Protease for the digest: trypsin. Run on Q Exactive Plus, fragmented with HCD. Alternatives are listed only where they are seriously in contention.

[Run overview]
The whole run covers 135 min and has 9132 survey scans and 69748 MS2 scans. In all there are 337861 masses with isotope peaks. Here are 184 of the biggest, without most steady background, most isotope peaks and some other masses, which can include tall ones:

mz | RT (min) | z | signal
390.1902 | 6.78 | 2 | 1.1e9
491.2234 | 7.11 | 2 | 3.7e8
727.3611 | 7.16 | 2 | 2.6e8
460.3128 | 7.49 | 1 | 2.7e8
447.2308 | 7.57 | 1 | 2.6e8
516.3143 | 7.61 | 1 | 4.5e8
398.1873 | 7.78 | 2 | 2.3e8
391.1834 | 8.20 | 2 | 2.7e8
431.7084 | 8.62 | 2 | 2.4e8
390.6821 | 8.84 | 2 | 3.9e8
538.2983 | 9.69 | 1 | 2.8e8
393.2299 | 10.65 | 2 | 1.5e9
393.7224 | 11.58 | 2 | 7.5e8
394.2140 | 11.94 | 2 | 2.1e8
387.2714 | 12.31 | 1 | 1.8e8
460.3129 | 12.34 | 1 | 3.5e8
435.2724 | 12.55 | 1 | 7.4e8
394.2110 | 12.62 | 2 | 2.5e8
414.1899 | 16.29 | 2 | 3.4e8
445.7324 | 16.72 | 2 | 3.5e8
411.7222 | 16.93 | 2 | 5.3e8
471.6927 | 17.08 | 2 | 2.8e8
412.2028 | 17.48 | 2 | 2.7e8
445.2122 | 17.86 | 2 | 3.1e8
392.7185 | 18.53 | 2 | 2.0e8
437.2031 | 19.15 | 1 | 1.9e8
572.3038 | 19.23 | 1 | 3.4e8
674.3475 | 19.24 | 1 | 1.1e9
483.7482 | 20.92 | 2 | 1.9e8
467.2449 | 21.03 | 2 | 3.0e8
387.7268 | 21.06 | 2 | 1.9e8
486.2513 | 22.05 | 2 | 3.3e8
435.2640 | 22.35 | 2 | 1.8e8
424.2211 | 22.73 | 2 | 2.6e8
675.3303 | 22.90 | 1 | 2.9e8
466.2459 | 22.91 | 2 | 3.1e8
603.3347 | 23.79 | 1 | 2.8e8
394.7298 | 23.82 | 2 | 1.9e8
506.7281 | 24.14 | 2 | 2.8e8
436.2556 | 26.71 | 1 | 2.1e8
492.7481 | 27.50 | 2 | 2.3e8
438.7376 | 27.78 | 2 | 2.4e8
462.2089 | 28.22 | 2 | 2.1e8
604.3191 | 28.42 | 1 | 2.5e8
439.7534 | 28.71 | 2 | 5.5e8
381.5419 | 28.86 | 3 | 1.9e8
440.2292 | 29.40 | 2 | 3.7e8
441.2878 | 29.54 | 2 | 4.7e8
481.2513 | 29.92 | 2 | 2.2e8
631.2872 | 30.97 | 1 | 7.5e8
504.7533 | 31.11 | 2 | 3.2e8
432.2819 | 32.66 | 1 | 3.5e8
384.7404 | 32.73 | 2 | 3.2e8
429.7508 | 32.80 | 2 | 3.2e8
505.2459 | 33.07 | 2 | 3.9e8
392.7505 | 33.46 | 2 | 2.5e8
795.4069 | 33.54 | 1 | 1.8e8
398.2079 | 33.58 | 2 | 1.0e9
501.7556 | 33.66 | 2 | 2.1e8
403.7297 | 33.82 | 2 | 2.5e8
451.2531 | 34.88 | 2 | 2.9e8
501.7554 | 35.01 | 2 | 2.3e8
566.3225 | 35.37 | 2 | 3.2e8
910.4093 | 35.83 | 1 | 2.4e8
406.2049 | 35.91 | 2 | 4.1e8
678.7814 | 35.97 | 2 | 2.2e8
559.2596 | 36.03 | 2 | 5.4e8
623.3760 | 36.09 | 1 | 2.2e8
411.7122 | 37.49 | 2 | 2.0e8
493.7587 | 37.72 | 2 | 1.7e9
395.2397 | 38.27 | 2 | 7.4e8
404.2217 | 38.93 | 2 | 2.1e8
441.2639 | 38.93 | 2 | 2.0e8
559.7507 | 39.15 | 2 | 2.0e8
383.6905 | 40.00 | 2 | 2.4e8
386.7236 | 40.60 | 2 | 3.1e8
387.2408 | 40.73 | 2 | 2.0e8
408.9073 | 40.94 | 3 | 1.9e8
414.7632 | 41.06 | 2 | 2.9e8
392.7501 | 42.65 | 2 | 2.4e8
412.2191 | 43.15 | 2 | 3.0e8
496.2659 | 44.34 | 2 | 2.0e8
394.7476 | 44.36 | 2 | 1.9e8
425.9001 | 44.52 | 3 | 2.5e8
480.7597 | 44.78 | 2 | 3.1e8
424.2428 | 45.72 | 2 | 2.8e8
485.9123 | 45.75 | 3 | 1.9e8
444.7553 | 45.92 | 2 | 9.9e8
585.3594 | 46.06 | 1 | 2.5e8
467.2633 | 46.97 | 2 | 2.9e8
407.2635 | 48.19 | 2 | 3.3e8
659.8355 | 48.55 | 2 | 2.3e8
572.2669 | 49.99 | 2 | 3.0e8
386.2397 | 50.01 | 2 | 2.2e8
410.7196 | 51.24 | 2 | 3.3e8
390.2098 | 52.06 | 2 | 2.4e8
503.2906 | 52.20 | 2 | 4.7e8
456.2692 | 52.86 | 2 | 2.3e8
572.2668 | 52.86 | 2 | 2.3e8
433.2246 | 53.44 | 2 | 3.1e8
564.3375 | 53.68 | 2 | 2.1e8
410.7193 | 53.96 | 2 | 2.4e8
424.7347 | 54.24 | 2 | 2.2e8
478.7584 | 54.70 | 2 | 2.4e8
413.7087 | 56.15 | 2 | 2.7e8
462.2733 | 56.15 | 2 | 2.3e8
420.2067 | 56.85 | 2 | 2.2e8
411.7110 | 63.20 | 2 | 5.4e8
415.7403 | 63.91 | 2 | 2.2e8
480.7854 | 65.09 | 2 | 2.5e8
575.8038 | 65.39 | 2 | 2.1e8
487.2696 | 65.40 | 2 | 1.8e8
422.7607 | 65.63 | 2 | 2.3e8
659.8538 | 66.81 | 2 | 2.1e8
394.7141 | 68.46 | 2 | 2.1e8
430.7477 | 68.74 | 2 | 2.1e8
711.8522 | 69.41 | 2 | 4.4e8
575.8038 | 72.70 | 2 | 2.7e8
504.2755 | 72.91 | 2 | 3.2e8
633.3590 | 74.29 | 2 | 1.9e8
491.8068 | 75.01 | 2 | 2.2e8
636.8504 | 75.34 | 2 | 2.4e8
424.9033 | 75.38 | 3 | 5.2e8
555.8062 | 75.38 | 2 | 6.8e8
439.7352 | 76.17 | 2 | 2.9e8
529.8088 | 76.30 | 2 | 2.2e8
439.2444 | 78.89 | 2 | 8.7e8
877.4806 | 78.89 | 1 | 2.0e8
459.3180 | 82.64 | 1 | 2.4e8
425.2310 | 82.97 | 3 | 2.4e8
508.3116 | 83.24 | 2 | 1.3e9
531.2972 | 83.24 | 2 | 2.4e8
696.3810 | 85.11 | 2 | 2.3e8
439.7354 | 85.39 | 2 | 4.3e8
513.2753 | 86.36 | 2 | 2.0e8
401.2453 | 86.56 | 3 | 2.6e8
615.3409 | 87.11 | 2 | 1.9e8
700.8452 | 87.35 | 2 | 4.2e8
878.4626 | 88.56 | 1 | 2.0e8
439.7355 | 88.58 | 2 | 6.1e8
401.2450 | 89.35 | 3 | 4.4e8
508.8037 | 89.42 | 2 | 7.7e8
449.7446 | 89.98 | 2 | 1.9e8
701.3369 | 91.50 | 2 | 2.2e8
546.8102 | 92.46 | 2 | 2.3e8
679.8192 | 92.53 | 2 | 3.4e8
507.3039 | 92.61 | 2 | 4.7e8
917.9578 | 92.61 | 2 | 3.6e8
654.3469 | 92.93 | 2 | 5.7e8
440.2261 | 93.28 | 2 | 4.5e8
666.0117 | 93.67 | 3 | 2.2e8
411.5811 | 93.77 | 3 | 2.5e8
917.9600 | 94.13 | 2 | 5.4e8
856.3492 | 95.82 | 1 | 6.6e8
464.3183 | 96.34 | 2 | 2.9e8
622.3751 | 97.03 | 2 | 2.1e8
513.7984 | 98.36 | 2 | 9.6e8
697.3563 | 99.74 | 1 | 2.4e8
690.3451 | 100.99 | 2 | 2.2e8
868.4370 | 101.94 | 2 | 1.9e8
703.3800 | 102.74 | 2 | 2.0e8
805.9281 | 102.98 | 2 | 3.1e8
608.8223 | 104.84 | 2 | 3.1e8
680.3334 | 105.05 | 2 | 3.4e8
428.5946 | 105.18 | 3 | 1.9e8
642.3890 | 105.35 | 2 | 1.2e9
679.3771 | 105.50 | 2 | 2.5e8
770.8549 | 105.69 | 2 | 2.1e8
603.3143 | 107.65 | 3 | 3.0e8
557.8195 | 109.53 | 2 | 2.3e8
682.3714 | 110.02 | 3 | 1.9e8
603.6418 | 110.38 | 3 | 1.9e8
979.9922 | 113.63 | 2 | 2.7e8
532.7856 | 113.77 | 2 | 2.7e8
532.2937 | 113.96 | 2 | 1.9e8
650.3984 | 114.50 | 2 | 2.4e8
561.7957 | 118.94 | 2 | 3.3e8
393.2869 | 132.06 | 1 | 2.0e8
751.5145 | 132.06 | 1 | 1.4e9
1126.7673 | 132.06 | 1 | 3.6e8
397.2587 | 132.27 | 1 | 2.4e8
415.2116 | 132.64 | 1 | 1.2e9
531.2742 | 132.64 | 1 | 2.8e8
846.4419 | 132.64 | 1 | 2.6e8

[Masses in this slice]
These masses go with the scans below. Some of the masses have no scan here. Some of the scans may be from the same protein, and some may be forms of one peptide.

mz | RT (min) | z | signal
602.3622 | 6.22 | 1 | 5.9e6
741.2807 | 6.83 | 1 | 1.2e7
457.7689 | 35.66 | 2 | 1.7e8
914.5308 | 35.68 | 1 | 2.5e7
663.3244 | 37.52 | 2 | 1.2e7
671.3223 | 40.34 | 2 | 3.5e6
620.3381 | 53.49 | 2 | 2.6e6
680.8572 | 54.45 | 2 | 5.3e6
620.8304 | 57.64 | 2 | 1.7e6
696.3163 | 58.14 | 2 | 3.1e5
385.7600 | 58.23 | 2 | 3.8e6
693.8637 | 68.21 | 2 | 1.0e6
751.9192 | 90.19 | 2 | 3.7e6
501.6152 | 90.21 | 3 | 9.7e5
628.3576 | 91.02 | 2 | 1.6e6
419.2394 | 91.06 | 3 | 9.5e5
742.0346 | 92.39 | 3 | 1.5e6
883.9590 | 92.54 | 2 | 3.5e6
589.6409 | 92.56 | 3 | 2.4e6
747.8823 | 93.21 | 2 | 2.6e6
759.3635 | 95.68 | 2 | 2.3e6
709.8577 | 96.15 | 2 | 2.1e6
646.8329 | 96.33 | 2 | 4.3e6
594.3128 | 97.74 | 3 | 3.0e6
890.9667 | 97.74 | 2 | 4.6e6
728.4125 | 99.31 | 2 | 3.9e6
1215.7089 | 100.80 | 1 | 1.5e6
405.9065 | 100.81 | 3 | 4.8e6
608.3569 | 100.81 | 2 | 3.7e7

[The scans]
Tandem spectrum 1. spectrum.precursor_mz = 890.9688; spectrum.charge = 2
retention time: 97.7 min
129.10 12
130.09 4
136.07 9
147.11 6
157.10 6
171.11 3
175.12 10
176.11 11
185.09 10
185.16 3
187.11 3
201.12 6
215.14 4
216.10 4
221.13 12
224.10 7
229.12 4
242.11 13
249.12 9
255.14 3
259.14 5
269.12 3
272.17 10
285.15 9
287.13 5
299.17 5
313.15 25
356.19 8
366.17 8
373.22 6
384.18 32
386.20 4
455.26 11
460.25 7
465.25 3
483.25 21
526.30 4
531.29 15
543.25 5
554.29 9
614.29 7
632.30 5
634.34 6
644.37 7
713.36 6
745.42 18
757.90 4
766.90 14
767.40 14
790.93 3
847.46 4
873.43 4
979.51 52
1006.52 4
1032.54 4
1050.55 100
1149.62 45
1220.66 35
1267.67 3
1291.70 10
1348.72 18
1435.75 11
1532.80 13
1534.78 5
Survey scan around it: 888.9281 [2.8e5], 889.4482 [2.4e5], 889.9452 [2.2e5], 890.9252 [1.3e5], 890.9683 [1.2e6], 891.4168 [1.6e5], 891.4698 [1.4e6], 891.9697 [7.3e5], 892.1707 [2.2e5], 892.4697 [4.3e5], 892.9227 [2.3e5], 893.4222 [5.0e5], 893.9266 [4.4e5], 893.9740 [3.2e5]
Best match: no confident match

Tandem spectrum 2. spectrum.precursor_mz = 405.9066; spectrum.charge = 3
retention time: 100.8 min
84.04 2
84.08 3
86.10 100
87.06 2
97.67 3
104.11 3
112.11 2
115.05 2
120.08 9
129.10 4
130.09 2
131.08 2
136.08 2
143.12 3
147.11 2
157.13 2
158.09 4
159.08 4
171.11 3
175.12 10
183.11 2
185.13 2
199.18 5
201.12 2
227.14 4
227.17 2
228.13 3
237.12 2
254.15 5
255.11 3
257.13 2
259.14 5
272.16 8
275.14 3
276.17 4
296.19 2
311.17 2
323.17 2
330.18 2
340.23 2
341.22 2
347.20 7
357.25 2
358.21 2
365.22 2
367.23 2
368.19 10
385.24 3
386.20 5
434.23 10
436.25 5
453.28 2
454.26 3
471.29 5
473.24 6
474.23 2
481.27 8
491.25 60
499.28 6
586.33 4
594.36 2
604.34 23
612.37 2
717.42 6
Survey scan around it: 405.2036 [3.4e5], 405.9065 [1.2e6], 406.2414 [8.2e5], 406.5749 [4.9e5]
Best match: GGLSALLLGSATR (confidence 99%)
Marked peaks: L/I immonium at 86.10, a2 at 87.06, b2 at 115.05, int. SA-CO at 131.08, int. GL-CO at 143.12, int. AL-CO at 157.13, y1-NH3 at 158.09, int. SA at 159.08, int. GL at 171.11, y1 at 175.12, int. LS-H2O at 183.11, int. AL at 185.13, int. LL-CO at 199.18, int. LS at 201.12, int. LL at 227.17, b3 at 228.13, y5-H2O 2+ at 237.12, int. LSA-H2O at 254.15, y2-NH3 at 259.14, int. LSA at 272.16, y2 at 276.17, y3-NH3 at 330.18, y3 at 347.20, a5 at 358.21, b5-H2O at 368.19, int. LSAL at 385.24, b5 at 386.20, y4 at 434.23, a6 at 471.29, y5-H2O at 473.24, y5-NH3 at 474.23, b6-H2O at 481.27, y5 at 491.25, b6 at 499.28, y6-H2O at 586.33, b7-H2O at 594.36, y6 at 604.34, b7 at 612.37, y7 at 717.42

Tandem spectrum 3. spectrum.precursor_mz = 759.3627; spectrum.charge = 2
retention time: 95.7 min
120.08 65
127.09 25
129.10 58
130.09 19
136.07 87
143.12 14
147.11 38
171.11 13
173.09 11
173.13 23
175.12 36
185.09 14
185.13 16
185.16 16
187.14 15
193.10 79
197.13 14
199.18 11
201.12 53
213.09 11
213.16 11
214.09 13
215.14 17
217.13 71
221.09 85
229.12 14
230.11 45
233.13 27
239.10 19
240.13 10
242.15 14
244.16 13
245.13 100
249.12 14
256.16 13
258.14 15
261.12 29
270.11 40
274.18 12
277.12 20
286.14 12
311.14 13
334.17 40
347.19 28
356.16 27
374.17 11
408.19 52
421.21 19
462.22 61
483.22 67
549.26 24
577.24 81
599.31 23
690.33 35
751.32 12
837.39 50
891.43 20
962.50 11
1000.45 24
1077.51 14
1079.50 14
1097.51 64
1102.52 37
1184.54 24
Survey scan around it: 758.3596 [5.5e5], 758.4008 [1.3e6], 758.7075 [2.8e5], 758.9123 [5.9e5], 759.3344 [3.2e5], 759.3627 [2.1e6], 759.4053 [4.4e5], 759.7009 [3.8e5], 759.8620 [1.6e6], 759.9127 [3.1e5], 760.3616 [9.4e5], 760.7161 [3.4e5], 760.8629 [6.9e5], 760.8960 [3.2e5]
Best match: GYLSPYFIN[Deamidated]DAEK (confidence 99%)
Marked peaks: F immonium at 120.08, y1-H2O at 129.10, y1-NH3 at 130.09, Y immonium at 136.07, y1 at 147.11, int. LS-CO at 173.13, int. SP at 185.09, a2 at 193.10, int. LS at 201.12, b2 at 221.09, int. IN[Deamidated] at 229.12, int. PY-CO at 233.13, y2-H2O at 258.14, int. PY at 261.12, int. YF at 311.14, b3 at 334.17, y3 at 347.19, int. PYF at 408.19, b4 at 421.21, y4 at 462.22, y9 2+ at 549.26, y5 at 577.24, y6 at 690.33, y7 at 837.39, y8 at 1000.45, y9-H2O at 1079.50, y9 at 1097.51, y10 at 1184.54

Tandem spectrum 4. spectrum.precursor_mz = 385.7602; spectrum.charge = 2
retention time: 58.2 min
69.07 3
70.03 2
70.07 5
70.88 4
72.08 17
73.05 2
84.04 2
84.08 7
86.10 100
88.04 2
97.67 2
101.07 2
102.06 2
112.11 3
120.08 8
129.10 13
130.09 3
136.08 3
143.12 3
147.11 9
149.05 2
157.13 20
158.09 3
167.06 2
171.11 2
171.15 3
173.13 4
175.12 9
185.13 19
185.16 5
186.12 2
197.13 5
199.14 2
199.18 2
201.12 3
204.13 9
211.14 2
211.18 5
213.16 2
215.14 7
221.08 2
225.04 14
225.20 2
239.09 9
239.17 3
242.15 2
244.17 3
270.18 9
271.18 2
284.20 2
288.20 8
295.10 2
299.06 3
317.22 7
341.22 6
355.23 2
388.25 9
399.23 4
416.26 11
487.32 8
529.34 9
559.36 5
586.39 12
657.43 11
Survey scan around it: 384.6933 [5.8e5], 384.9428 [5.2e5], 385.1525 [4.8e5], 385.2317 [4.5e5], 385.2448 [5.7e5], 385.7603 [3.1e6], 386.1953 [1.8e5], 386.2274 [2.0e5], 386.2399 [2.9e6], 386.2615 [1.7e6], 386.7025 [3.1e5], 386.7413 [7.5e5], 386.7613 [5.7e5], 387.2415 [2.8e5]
Best match: IAVVALGK (confidence 99%)
Marked peaks: V immonium at 72.08, K-NH3 immonium at 84.08, L/I immonium at 86.10, y1-H2O at 129.10, y1-NH3 at 130.09, int. AV-CO at 143.12, y1 at 147.11, a2 at 157.13, int. AV at 171.11, int. VV-CO at 171.15, b2 at 185.13, y2-H2O at 186.12, int. VV at 199.14, y2 at 204.13, int. ALG at 242.15, y5 2+ at 244.17, int. AVV at 270.18, b3 at 284.20, y3 at 317.22, int. AVVA at 341.22, y4 at 388.25, y5 at 487.32, y6 at 586.39, y7 at 657.43

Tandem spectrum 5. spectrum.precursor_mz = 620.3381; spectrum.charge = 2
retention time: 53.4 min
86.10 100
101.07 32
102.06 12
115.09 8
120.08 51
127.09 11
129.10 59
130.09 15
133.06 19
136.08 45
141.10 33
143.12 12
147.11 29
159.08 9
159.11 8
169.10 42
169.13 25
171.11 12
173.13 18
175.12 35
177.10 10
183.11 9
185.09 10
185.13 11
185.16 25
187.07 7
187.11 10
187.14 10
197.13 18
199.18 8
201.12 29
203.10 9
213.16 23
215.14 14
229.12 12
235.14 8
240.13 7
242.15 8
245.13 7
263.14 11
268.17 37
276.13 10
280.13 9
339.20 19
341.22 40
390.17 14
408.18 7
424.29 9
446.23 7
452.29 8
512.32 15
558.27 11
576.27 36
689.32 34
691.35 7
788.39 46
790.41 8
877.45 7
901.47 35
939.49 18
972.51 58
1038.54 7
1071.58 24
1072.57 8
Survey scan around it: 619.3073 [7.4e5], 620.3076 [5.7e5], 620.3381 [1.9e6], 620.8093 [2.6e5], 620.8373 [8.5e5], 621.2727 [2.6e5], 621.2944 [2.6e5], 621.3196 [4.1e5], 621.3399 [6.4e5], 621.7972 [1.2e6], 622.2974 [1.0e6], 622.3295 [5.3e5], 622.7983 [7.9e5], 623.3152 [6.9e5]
Best match: APVALVNEEAAR (confidence 99%)
Marked peaks: L/I immonium at 86.10, E immonium at 102.06, a2 at 141.10, b2 at 169.10, y1 at 175.12, b3 at 268.17, b4 at 339.20, a5 at 424.29, y4 at 446.23, b5 at 452.29, y6 at 689.32, y7 at 788.39, y8 at 901.47, y9 at 972.51, y10 at 1071.58

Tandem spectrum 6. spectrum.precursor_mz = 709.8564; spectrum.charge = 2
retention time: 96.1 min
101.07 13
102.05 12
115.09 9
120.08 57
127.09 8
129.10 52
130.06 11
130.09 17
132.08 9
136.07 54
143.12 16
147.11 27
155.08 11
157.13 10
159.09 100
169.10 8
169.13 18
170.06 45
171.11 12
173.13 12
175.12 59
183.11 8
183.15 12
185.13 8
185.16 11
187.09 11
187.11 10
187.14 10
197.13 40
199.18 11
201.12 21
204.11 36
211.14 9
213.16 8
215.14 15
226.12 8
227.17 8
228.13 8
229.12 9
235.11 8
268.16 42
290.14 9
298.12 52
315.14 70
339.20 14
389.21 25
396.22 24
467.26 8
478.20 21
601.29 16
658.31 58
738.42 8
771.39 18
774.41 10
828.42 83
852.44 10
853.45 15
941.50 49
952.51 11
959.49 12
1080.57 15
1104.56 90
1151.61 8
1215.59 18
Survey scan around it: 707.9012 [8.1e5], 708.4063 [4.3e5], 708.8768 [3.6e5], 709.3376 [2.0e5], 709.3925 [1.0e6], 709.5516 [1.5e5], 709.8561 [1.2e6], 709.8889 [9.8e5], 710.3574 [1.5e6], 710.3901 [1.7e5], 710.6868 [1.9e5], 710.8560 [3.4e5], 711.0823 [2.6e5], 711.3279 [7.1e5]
Best match: WQYLGLGPDVDR (confidence 99%)
Marked peaks: Q immonium at 101.07, int. GP-CO at 127.09, Y immonium at 136.07, int. LG-CO at 143.12, int. GP at 155.08, W immonium at 159.09, int. LG at 171.11, y1 at 175.12, int. GLG at 228.13, int. LGP at 268.16, y2 at 290.14, b2-NH3 at 298.12, b2 at 315.14, y3 at 389.21, b3 at 478.20, y5 at 601.29, y6 at 658.31, y7 at 771.39, y8 at 828.42, y9 at 941.50, y10 at 1104.56, y11-NH3 at 1215.59

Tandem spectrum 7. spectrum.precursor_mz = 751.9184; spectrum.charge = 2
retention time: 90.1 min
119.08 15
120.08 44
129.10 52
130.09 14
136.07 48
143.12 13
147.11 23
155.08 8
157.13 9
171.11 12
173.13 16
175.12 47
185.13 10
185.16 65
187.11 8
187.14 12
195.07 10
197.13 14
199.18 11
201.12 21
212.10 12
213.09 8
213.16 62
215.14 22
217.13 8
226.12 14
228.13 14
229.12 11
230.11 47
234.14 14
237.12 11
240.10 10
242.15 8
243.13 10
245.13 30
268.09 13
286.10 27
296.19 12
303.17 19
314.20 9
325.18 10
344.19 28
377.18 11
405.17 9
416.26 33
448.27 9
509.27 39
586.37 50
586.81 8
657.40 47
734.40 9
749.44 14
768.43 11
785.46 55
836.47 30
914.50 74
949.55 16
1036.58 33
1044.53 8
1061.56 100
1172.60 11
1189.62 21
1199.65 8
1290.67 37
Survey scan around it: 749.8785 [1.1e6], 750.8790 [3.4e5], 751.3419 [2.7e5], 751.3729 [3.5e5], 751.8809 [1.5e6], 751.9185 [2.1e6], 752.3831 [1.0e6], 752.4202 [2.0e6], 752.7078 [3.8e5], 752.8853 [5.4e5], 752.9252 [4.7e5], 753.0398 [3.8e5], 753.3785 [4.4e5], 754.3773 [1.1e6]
Best match: VLTQFEQAGILQR (confidence 99%)
Marked peaks: F immonium at 120.08, int. GI-CO at 143.12, int. GI at 171.11, y1 at 175.12, a2 at 185.16, int. LT-CO at 187.14, int. LT-H2O at 197.13, int. TQ-H2O at 212.10, b2 at 213.16, int. LT at 215.14, int. TQ at 230.11, int. LQ at 242.15, b3-H2O at 296.19, y2 at 303.17, b3 at 314.20, int. TQF at 377.18, int. QFE at 405.17, y3 at 416.26, y6 at 657.40, y7-NH3 at 768.43, y7 at 785.46, y8 at 914.50, y9 at 1061.56, y10-NH3 at 1172.60, y10 at 1189.62, y11 at 1290.67
Further peaks fit a co-eluting peptide: DSTYSLSSTLTLSK, 2+, precursor 751.88. Ions: y1 at 147.11, y2 at 234.14, y4 at 448.27, y7 at 749.44, y8 at 836.47, y9 at 949.55, y10 at 1036.58

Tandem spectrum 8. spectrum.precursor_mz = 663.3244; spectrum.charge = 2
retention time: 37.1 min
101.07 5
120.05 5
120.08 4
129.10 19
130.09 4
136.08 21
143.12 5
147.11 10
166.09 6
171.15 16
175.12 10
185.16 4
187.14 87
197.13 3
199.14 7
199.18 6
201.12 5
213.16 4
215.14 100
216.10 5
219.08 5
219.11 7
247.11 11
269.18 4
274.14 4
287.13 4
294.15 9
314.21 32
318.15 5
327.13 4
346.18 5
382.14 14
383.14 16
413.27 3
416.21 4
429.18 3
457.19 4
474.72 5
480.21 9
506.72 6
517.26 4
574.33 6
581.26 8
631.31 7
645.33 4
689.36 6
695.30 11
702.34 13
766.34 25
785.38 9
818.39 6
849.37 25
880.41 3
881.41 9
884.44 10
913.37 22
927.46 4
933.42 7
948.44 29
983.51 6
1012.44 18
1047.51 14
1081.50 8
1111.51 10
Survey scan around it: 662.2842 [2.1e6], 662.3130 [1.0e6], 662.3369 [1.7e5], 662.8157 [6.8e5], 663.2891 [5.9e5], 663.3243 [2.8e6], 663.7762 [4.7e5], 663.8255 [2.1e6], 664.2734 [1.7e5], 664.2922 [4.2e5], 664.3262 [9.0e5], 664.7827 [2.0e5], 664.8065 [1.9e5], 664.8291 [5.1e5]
Best match: TLVVM[Oxidation]ANTGEM[Oxidation]K (confidence 99%)
Marked peaks: y1-H2O at 129.10, y1-NH3 at 130.09, y1 at 147.11, int. VV-CO at 171.15, int. LV-CO at 185.16, a2 at 187.14, b2-H2O at 197.13, int. VV at 199.14, int. LV at 213.16, b2 at 215.14, int. NT at 216.10, int. M[Oxidation]A at 219.08, int. VM[Oxidation]-CO at 219.11, int. VM[Oxidation] at 247.11, int. ANT at 287.13, y2 at 294.15, b3 at 314.21, int. VM[Oxidation]A at 318.15, int. VVM[Oxidation] at 346.18, b4 at 413.27, y4-CH4SO at 416.21, y8 2+ at 457.19, y9-CH4SO 2+ at 474.72, y4 at 480.21, y9 2+ at 506.72, y5-CH4SO at 517.26, y5 at 581.26, y6 at 695.30, y7-CH4SO at 702.34, y7 at 766.34, y8-CH4SO at 849.37, y8 at 913.37, y9-CH4SO at 948.44, y9 at 1012.44, y10-CH4SO at 1047.51, y10 at 1111.51

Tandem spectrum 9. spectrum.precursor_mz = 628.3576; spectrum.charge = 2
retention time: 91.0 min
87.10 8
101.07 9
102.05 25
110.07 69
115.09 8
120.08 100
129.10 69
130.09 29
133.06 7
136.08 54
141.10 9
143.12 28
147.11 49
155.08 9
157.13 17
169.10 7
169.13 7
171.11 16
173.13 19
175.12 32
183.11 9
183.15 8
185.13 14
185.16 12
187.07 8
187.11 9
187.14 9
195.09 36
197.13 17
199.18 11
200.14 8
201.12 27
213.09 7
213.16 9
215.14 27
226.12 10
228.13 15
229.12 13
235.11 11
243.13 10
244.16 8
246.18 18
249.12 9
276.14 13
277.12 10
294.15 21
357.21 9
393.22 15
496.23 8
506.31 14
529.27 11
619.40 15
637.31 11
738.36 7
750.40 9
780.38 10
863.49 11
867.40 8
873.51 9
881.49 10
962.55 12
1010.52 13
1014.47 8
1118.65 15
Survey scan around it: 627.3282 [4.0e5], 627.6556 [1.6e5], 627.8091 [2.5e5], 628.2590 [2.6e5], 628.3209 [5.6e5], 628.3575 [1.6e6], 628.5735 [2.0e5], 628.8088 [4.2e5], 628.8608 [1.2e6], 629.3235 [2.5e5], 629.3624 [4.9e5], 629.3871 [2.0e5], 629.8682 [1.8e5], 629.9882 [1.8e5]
Best match: HGVVLIFDEVK (confidence 99%)
Marked peaks: E immonium at 102.05, H immonium at 110.07, F immonium at 120.08, y1-H2O at 129.10, y1-NH3 at 130.09, y1 at 147.11, int. VL-CO at 185.16, b2 at 195.09, int. EV-CO at 201.12, int. VL at 213.16, int. EV at 229.12, y2 at 246.18, b3-H2O at 276.14, b3 at 294.15, y3-H2O at 357.21, b4 at 393.22, b5 at 506.31, b6 at 619.40, y5 at 637.31, y6 at 750.40, y7 at 863.49, b8 at 881.49, y8 at 962.55, b9 at 1010.52, y10 at 1118.65

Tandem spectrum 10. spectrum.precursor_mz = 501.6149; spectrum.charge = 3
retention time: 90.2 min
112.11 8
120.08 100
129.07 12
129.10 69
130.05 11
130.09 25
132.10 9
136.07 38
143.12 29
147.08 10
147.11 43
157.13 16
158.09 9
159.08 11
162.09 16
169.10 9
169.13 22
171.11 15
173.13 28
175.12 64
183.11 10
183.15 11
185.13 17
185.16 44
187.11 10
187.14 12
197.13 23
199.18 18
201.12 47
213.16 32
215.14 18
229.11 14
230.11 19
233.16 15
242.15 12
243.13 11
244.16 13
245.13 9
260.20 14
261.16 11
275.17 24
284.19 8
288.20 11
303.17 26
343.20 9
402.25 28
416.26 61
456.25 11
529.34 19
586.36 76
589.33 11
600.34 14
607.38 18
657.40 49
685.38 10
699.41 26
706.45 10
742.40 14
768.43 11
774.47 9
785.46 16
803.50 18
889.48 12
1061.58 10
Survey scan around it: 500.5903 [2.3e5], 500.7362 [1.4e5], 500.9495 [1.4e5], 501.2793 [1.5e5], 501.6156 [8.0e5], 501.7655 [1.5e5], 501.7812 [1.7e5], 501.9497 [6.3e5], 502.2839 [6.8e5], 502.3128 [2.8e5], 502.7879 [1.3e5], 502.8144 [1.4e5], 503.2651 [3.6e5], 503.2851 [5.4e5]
Same neutral mass as scan 7, in a different charge state and at about the same time. Recurring here: that scan's b2, y1, y2, y3, y6 and y7.
Best match: VLTQFEQAGILQR (confidence 99%)
Marked peaks: F immonium at 120.08, y1-NH3 at 158.09, y1 at 175.12, a2 at 185.16, b2 at 213.16, int. AGI at 242.15, int. GIL at 284.19, y2 at 303.17, int. LTQ at 343.20, y3 at 416.26, y4 at 529.34, y5 at 586.36, b5 at 589.33, y6 at 657.40, y7-NH3 at 768.43, y7 at 785.46

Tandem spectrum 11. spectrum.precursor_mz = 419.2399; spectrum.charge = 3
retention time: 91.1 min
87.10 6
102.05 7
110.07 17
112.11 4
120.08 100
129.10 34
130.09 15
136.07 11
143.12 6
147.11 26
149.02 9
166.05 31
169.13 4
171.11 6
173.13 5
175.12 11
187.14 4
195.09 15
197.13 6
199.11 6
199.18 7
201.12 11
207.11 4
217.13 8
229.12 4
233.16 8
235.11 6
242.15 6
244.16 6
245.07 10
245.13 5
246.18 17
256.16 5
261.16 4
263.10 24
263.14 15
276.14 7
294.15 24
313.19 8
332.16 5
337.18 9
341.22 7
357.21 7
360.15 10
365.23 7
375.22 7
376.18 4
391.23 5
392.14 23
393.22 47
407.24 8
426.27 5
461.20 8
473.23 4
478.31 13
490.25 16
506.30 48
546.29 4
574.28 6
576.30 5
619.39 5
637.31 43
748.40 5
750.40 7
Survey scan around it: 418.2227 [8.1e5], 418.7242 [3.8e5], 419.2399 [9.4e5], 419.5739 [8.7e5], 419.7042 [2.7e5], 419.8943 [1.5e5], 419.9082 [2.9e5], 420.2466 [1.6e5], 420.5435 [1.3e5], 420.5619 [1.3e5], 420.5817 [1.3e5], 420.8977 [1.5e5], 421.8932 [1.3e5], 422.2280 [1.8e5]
The same neutral mass as scan 9, at another charge and at about the same time. The peaks in common include that scan's b3, b4, b5, b6, y1, y2, y5 and y6.
Best match: HGVVLIFDEVK (confidence 99%)
Marked peaks: E immonium at 102.05, H immonium at 110.07, F immonium at 120.08, y1-H2O at 129.10, y1-NH3 at 130.09, y1 at 147.11, b2 at 195.09, int. EV-CO at 201.12, int. EV at 229.12, int. IF-CO at 233.16, int. FD-CO at 235.11, int. DE at 245.07, y2 at 246.18, int. GVV at 256.16, int. IF at 261.16, int. FD at 263.10, b3-H2O at 276.14, b3 at 294.15, y3-H2O at 357.21, a4 at 365.23, y3 at 375.22, int. FDE at 392.14, b4 at 393.22, a5 at 478.31, y4 at 490.25, b5 at 506.30, b10-H2O 2+ at 546.29, b6 at 619.39, y5 at 637.31, y6 at 750.40

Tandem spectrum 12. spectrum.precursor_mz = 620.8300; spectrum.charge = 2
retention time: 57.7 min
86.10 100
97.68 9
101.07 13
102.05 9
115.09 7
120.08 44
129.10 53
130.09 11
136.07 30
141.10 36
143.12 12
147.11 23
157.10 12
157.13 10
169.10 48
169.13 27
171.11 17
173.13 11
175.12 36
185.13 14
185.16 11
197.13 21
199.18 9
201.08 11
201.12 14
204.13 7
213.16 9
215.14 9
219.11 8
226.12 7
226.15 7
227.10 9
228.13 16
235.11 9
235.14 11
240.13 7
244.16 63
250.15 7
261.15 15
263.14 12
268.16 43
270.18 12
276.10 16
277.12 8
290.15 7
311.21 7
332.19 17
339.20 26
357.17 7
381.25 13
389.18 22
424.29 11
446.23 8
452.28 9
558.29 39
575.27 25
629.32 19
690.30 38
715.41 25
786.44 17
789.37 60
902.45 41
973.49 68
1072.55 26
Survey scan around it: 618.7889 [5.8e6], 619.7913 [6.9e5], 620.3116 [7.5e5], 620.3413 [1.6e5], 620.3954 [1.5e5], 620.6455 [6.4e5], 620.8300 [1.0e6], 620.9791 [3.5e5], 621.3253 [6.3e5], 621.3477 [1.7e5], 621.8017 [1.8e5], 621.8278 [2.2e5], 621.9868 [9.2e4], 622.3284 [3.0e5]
Compared with scan 5, this peptide measures about 0.98 Da heavier. The peaks in common include that scan's b2, b3, b4, b5, y1 and y4. Shifted by that mass: scan 5's y6 to 690.30, y7 to 789.37, y8 to 902.45, y9 to 973.49, y10 to 1072.55.
Best match: APVALVN[Deamidated]EEAAR (confidence 99%)
Marked peaks: L/I immonium at 86.10, E immonium at 102.05, a2 at 141.10, int. VA-CO at 143.12, int. AL-CO at 157.13, b2 at 169.10, int. PV-CO at 169.13, int. VA at 171.11, y1 at 175.12, int. AL at 185.13, int. LV-CO at 185.16, int. PV at 197.13, int. EA at 201.08, int. LV at 213.16, b3-H2O at 250.15, b3 at 268.16, a4 at 311.21, b4 at 339.20, int. PVAL at 381.25, a5 at 424.29, y4 at 446.23, b5 at 452.28, y5 at 575.27, y6 at 690.30, y7 at 789.37, y8 at 902.45, y9 at 973.49, y10 at 1072.55

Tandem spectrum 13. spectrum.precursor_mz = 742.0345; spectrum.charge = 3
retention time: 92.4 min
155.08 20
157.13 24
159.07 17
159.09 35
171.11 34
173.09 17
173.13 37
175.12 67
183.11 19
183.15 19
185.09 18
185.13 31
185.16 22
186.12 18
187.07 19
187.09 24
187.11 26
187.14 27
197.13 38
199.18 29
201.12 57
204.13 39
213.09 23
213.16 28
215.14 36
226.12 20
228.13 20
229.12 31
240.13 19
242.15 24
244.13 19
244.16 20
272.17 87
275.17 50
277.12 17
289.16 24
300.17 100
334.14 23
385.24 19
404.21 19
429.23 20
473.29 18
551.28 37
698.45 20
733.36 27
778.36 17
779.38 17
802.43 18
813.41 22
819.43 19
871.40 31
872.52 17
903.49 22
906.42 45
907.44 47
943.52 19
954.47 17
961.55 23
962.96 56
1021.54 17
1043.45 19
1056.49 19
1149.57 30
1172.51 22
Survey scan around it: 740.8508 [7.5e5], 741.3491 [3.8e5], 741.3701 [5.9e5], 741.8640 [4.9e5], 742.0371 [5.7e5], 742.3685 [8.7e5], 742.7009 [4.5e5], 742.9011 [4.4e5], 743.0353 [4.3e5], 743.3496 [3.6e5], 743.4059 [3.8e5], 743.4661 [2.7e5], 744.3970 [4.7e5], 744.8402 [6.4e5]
Best match: IWIAGQGPTKEDDYVFEAGK (confidence 99%)
Marked peaks: W immonium at 159.09, y2-H2O at 186.12, y2-NH3 at 187.11, y2 at 204.13, int. IAG at 242.15, a2 at 272.17, y3 at 275.17, b2 at 300.17, y4 at 404.21, y5 at 551.28, y14 2+ at 778.36, y7 at 813.41, y17 2+ at 906.42, y18 2+ at 962.96, y9 at 1043.45, y10 at 1172.51

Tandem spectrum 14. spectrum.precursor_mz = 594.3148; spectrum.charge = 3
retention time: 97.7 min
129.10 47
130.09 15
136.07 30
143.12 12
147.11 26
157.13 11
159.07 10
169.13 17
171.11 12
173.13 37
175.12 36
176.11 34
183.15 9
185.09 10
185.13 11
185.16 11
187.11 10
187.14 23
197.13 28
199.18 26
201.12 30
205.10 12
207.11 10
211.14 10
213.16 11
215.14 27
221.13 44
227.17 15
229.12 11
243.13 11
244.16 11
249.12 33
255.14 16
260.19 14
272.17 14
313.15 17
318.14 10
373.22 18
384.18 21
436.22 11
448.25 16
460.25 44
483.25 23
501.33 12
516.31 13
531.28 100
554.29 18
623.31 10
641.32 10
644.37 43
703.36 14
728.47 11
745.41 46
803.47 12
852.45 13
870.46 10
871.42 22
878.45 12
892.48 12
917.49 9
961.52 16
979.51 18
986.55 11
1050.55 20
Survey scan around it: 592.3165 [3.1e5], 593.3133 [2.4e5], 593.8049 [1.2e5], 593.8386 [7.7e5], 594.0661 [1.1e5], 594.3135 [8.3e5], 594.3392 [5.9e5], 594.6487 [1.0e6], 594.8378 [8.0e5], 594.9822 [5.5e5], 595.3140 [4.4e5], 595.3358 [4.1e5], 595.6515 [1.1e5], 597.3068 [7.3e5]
Best match: none found

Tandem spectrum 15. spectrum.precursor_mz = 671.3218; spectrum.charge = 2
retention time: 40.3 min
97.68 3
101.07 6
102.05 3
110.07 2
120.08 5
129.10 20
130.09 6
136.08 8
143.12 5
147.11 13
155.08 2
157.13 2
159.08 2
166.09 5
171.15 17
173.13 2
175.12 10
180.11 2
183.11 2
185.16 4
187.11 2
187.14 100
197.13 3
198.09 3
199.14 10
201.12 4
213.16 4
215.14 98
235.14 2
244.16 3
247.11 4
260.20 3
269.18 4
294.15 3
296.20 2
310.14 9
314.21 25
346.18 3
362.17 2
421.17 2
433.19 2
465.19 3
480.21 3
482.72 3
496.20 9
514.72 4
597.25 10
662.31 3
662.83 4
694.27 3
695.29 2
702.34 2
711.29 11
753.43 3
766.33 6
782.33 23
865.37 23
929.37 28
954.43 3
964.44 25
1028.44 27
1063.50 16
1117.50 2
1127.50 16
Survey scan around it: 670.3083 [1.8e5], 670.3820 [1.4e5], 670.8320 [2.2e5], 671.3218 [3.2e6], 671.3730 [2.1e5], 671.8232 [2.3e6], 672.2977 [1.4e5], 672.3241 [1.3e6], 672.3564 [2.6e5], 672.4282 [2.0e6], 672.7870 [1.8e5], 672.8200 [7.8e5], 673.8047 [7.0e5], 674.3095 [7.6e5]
Compared with scan 8, this peptide measures about 15.99 Da heavier. Recurring here: scan 8's b2, b3 and y1. Shifted by that mass: scan 8's y2 to 310.14, y4 to 496.20, y5 to 597.25, y6 to 711.29, y7 to 782.33.
Best match: TLVVM[Oxidation]ANTGEM[Dioxidation]K (confidence 90%)
Marked peaks: E immonium at 102.05, y1-H2O at 129.10, y1-NH3 at 130.09, y1 at 147.11, int. TG at 159.08, int. VV-CO at 171.15, int. LV-CO at 185.16, a2 at 187.14, b2-H2O at 197.13, int. VV at 199.14, int. LV at 213.16, b2 at 215.14, int. VM[Oxidation] at 247.11, b3-H2O at 296.20, y2 at 310.14, b3 at 314.21, int. VVM[Oxidation] at 346.18, y3-H2O at 421.17, y8-CH4SO 2+ at 433.19, y8 2+ at 465.19, y9-CH4SO 2+ at 482.72, y4 at 496.20, y9 2+ at 514.72, y5 at 597.25, prec-H2O 2+ at 662.31, y6-NH3 at 694.27, y6 at 711.29, y7 at 782.33, y8-CH4SO at 865.37, y8 at 929.37, y9-CH4SO at 964.44, y9 at 1028.44, y10-CH4SO at 1063.50, y10 at 1127.50

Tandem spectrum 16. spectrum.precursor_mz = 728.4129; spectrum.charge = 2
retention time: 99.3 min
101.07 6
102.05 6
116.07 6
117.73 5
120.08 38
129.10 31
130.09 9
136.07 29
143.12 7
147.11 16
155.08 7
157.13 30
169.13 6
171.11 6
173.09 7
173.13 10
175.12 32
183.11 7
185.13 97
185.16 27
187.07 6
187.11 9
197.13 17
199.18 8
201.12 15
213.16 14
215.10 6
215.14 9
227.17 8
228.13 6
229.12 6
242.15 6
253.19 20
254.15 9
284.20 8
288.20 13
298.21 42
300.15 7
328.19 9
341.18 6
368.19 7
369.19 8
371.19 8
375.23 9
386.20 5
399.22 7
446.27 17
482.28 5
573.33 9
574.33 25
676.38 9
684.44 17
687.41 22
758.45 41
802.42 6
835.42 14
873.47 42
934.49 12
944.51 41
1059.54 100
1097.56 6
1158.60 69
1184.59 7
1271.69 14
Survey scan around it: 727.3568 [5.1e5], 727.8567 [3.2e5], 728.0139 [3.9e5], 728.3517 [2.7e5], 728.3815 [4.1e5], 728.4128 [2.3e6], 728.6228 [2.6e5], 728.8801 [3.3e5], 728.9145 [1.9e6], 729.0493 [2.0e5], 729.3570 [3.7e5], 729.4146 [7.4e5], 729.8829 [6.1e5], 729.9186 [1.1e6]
Best match: IAIVDADALQASIR (confidence 99%)
Marked peaks: Q immonium at 101.07, a2 at 157.13, int. SI-CO at 173.13, y1 at 175.12, int. SI-H2O at 183.11, b2 at 185.13, int. IV-CO at 185.16, int. DA at 187.07, int. VD-CO at 187.11, int. SI at 201.12, int. IV at 213.16, int. VD at 215.10, int. LQ at 242.15, int. AIV at 284.20, y2 at 288.20, b3 at 298.21, int. IVD at 328.19, int. ADAL at 371.19, y3 at 375.23, int. AIVD at 399.22, y4 at 446.27, y5 at 574.33, y6 at 687.41, y7 at 758.45, y8 at 873.47, y9 at 944.51, y10 at 1059.54, y11 at 1158.60, y12 at 1271.69

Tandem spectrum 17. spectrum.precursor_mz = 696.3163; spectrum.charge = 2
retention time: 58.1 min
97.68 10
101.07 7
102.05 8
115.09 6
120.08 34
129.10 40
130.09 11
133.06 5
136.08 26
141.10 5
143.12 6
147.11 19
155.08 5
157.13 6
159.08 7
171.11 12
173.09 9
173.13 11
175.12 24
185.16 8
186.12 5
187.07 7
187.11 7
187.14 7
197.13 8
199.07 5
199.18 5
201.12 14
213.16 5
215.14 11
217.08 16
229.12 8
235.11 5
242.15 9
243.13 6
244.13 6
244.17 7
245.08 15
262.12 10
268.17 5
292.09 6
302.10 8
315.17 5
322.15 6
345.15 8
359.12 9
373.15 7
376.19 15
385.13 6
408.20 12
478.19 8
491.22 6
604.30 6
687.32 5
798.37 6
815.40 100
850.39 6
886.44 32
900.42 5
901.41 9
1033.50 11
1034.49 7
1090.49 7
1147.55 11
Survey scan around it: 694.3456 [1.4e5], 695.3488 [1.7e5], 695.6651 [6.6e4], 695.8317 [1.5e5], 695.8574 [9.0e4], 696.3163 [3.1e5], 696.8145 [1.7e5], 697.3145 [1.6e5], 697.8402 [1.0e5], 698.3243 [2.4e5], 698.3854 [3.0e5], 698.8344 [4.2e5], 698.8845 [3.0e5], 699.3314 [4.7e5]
Best match: DEGGFAPNLDSNR (confidence 99%)
Marked peaks: E immonium at 102.05, F immonium at 120.08, int. EG-CO at 159.08, y1 at 175.12, int. EG at 187.07, int. LD-CO at 201.12, a2 at 217.08, int. LD at 229.12, b2 at 245.08, int. GGF at 262.12, b3 at 302.10, b4 at 359.12, y3 at 376.19, y7 2+ at 408.20, y4 at 491.22, y5 at 604.30, y7-NH3 at 798.37, y7 at 815.40, y8 at 886.44, b9 at 901.41, y9 at 1033.50, y11 at 1147.55

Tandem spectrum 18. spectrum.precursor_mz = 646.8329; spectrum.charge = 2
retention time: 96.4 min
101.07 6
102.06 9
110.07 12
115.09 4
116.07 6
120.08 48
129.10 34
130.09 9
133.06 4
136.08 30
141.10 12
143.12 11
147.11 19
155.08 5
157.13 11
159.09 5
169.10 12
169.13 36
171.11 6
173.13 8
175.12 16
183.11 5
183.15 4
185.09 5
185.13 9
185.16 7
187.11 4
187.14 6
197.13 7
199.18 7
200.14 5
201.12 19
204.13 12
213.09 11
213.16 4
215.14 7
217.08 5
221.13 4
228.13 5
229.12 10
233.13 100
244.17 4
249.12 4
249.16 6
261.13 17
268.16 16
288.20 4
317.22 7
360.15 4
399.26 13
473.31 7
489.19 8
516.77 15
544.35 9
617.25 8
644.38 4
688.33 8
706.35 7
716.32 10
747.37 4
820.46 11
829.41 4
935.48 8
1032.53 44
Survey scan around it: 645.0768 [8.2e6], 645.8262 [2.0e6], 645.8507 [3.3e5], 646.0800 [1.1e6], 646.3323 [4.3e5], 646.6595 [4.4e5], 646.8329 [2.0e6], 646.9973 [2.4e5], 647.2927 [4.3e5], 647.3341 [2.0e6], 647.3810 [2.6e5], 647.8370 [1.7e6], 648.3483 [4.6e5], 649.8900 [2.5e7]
Best match: M[Oxidation]LPDFEAGVLGK (confidence 99%)
Marked peaks: E immonium at 102.06, F immonium at 120.08, y1-H2O at 129.10, y1-NH3 at 130.09, int. LG-CO at 143.12, y1 at 147.11, int. LG at 171.11, int. PD-CO at 185.09, int. VL-CO at 185.16, y2-NH3 at 187.11, b2-CH4SO at 197.13, y2 at 204.13, int. PD at 213.09, int. VL at 213.16, int. AGV at 228.13, a2 at 233.13, b2 at 261.13, y3 at 317.22, int. PDF at 360.15, y4-NH3 at 399.26, y5 at 473.31, int. PDFE at 489.19, y10 2+ at 516.77, y6 at 544.35, y8 at 820.46, y9 at 935.48, y10 at 1032.53

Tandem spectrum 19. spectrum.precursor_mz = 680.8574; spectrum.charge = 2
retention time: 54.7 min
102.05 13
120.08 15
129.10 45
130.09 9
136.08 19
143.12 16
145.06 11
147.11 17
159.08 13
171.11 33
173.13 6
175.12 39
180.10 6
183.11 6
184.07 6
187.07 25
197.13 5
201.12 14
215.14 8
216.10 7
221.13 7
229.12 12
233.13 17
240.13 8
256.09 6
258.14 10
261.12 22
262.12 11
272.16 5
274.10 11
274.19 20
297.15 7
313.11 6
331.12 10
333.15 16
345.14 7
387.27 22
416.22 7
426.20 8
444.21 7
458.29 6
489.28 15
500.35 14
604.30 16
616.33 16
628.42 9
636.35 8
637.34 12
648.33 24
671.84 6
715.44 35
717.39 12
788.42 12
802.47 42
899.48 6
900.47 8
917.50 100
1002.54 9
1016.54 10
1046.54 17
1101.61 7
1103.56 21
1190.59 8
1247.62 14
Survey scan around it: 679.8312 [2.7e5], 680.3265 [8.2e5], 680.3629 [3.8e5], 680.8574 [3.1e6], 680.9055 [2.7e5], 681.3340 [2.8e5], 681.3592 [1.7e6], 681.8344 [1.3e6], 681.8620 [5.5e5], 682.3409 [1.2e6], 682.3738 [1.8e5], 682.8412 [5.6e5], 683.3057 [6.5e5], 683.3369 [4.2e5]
Best match: LGSGEDSSQIIVR (confidence 99%)
Marked peaks: E immonium at 102.05, a2 at 143.12, int. GS at 145.06, int. GE-CO at 159.08, b2 at 171.11, y1 at 175.12, int. GE at 187.07, int. SQ at 216.10, b3-H2O at 240.13, int. SGE-H2O at 256.09, b3 at 258.14, int. SGE at 274.10, y2 at 274.19, b4-H2O at 297.15, int. GSGE at 331.12, y3 at 387.27, b5-H2O at 426.20, b5 at 444.21, y4 at 500.35, y5 at 628.42, prec-H2O 2+ at 671.84, y6 at 715.44, y7 at 802.47, y8-NH3 at 900.47, y8 at 917.50, y9 at 1046.54, y10 at 1103.56, y11 at 1190.59, y12 at 1247.62

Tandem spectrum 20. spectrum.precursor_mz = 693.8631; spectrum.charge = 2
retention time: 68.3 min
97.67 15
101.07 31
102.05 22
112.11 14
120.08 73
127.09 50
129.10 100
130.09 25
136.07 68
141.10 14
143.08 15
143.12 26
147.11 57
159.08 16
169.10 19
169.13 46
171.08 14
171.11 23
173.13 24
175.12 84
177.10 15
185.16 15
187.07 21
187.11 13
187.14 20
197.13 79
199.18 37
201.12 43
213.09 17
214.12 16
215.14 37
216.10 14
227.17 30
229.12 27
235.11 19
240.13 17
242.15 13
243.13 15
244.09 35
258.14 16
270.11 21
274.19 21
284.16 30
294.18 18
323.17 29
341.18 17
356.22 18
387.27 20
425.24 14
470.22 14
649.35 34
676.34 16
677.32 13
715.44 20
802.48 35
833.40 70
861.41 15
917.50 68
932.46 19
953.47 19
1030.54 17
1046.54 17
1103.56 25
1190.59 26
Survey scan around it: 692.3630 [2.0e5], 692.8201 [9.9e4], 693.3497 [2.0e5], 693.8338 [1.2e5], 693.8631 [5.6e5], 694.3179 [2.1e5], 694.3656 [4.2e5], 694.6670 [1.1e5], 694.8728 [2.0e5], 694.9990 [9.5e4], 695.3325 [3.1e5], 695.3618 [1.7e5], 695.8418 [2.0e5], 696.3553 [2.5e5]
Compared with scan 19, this peptide measures about 26.01 Da heavier. The peaks in common include that scan's y2, y3, y6, y7, y8, y9, y10 and y11. Shifted by that mass: scan 19's b2 to 197.13, b3 to 284.16, b5 to 470.22.
Best match: [Delta:H(2)C(2)]-LGSGEDSSQIIVR (confidence 85%)
Marked peaks: Q immonium at 101.07, E immonium at 102.05, a1 at 112.11, a2 at 169.13, y1 at 175.12, b2 at 197.13, y2 at 274.19, b3 at 284.16, b4-H2O at 323.17, b4 at 341.18, y3 at 387.27, b5 at 470.22, y6 at 715.44, y7 at 802.48, y8 at 917.50, y9 at 1046.54, y10 at 1103.56, y11 at 1190.59

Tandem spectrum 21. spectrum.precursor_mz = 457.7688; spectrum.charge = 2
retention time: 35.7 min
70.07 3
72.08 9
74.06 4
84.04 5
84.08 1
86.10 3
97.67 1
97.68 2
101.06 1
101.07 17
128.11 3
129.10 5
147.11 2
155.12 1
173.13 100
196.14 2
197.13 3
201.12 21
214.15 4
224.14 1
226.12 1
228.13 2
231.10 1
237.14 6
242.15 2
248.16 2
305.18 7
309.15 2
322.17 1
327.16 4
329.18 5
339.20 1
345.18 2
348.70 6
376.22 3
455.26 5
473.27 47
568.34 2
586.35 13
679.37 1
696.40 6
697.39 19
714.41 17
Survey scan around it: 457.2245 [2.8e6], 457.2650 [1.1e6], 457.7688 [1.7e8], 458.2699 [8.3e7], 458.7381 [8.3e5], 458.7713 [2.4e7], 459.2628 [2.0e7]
Best match: TVQLPAGTK (confidence 99%)
Marked peaks: P immonium at 70.07, V immonium at 72.08, a1 at 74.06, Q-NH3 immonium at 84.04, K-NH3 immonium at 84.08, L/I immonium at 86.10, Q immonium at 101.07, y1-H2O at 129.10, y1 at 147.11, a2 at 173.13, b2 at 201.12, int. QL-CO at 214.15, int. PAG at 226.12, y5-H2O 2+ at 228.13, y5 2+ at 237.14, int. QL at 242.15, y2 at 248.16, y3 at 305.18, int. PAGT at 327.16, b3 at 329.18, int. QLP at 339.20, y7-H2O 2+ at 348.70, y4 at 376.22, y5-H2O at 455.26, y5 at 473.27, y6-H2O at 568.34, y6 at 586.35, y7-H2O at 696.40, y7-NH3 at 697.39, y7 at 714.41

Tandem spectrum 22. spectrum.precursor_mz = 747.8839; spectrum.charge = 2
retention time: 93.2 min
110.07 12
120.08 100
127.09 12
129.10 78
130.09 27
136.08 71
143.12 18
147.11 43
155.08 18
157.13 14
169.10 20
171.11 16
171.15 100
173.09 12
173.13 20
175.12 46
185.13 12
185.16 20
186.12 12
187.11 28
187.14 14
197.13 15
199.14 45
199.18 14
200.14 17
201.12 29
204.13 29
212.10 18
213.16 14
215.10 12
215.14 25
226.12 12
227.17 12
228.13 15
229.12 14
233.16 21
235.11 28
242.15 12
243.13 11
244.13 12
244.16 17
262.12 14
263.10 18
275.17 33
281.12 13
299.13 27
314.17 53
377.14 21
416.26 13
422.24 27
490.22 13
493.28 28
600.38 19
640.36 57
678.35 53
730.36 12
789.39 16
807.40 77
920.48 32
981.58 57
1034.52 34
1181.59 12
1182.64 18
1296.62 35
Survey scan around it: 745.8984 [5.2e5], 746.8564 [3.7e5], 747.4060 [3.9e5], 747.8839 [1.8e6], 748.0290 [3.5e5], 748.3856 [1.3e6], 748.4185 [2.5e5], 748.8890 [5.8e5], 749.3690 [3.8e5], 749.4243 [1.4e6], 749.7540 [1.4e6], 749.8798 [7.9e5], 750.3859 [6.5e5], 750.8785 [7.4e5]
Best match: VVDFNIEGQAFAGK (confidence 99%)
Marked peaks: F immonium at 120.08, y1-H2O at 129.10, y1-NH3 at 130.09, y1 at 147.11, a2 at 171.15, y2-H2O at 186.12, y2-NH3 at 187.11, b2 at 199.14, int. NI-CO at 200.14, y2 at 204.13, int. VD at 215.10, int. IE-CO at 215.14, int. NI at 228.13, int. DF-CO at 235.11, int. IE at 243.13, int. FN at 262.12, int. DF at 263.10, y3 at 275.17, b3 at 314.17, int. DFN at 377.14, y4 at 422.24, int. DFNI at 490.22, y5 at 493.28, y7 at 678.35, y8-H2O at 789.39, y8 at 807.40, y9 at 920.48, y10 at 1034.52, y11 at 1181.59, y12 at 1296.62

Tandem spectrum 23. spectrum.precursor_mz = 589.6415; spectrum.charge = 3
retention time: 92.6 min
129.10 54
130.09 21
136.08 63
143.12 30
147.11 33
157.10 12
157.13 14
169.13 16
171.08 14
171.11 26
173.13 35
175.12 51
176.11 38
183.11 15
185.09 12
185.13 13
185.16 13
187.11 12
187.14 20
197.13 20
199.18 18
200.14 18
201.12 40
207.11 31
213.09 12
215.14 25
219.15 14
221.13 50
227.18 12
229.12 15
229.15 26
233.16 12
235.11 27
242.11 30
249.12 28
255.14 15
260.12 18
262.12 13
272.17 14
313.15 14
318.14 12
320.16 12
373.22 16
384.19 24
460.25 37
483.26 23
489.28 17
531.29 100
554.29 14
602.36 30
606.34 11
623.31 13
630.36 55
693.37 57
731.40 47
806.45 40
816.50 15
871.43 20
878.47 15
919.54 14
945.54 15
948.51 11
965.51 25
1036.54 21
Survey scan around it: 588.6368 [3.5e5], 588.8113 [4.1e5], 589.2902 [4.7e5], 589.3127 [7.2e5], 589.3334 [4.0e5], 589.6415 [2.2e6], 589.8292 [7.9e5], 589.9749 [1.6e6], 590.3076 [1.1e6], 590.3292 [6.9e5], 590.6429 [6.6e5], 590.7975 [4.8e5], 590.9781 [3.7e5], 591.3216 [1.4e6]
Best match: FTPSGAAVASFTVASTPR (confidence 99%)
Marked peaks: y1 at 175.12, a2 at 221.13, int. PSG at 242.11, b2 at 249.12, y2-NH3 at 255.14, int. AST at 260.12, y2 at 272.17, int. PSGA at 313.15, y3 at 373.22, int. PSGAA at 384.19, y4 at 460.25, y9 2+ at 483.26, y5 at 531.29, y6 at 630.36, y7 at 731.40, b10-H2O at 871.43, y8 at 878.47, y9 at 965.51, y10 at 1036.54

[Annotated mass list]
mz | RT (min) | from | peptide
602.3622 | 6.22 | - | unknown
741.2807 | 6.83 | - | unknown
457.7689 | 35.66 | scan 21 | TVQLPAGTK
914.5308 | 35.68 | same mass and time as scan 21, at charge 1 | TVQLPAGTK
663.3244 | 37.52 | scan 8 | TLVVM[Oxidation]ANTGEM[Oxidation]K
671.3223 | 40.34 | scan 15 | TLVVM[Oxidation]ANTGEM[Dioxidation]K
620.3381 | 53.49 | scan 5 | APVALVNEEAAR
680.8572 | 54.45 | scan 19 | LGSGEDSSQIIVR
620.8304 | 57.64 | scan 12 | APVALVN[Deamidated]EEAAR
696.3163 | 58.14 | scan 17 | DEGGFAPNLDSNR
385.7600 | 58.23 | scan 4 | IAVVALGK
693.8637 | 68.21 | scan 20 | [Delta:H(2)C(2)]-LGSGEDSSQIIVR
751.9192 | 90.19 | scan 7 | VLTQFEQAGILQR
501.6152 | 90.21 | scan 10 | VLTQFEQAGILQR
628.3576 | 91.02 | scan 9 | HGVVLIFDEVK
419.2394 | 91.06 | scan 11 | HGVVLIFDEVK
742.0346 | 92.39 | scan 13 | IWIAGQGPTKEDDYVFEAGK
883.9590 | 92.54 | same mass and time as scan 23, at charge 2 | FTPSGAAVASFTVASTPR
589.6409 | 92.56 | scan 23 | FTPSGAAVASFTVASTPR
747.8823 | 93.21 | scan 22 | VVDFNIEGQAFAGK
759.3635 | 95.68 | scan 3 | GYLSPYFIN[Deamidated]DAEK
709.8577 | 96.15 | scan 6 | WQYLGLGPDVDR
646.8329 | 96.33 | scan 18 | M[Oxidation]LPDFEAGVLGK
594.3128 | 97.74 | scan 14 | unknown
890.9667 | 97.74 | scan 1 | unknown
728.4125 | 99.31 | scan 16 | IAIVDADALQASIR
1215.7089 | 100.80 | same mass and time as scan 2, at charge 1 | GGLSALLLGSATR
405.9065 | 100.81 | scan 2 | GGLSALLLGSATR
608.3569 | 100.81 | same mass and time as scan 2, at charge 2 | GGLSALLLGSATR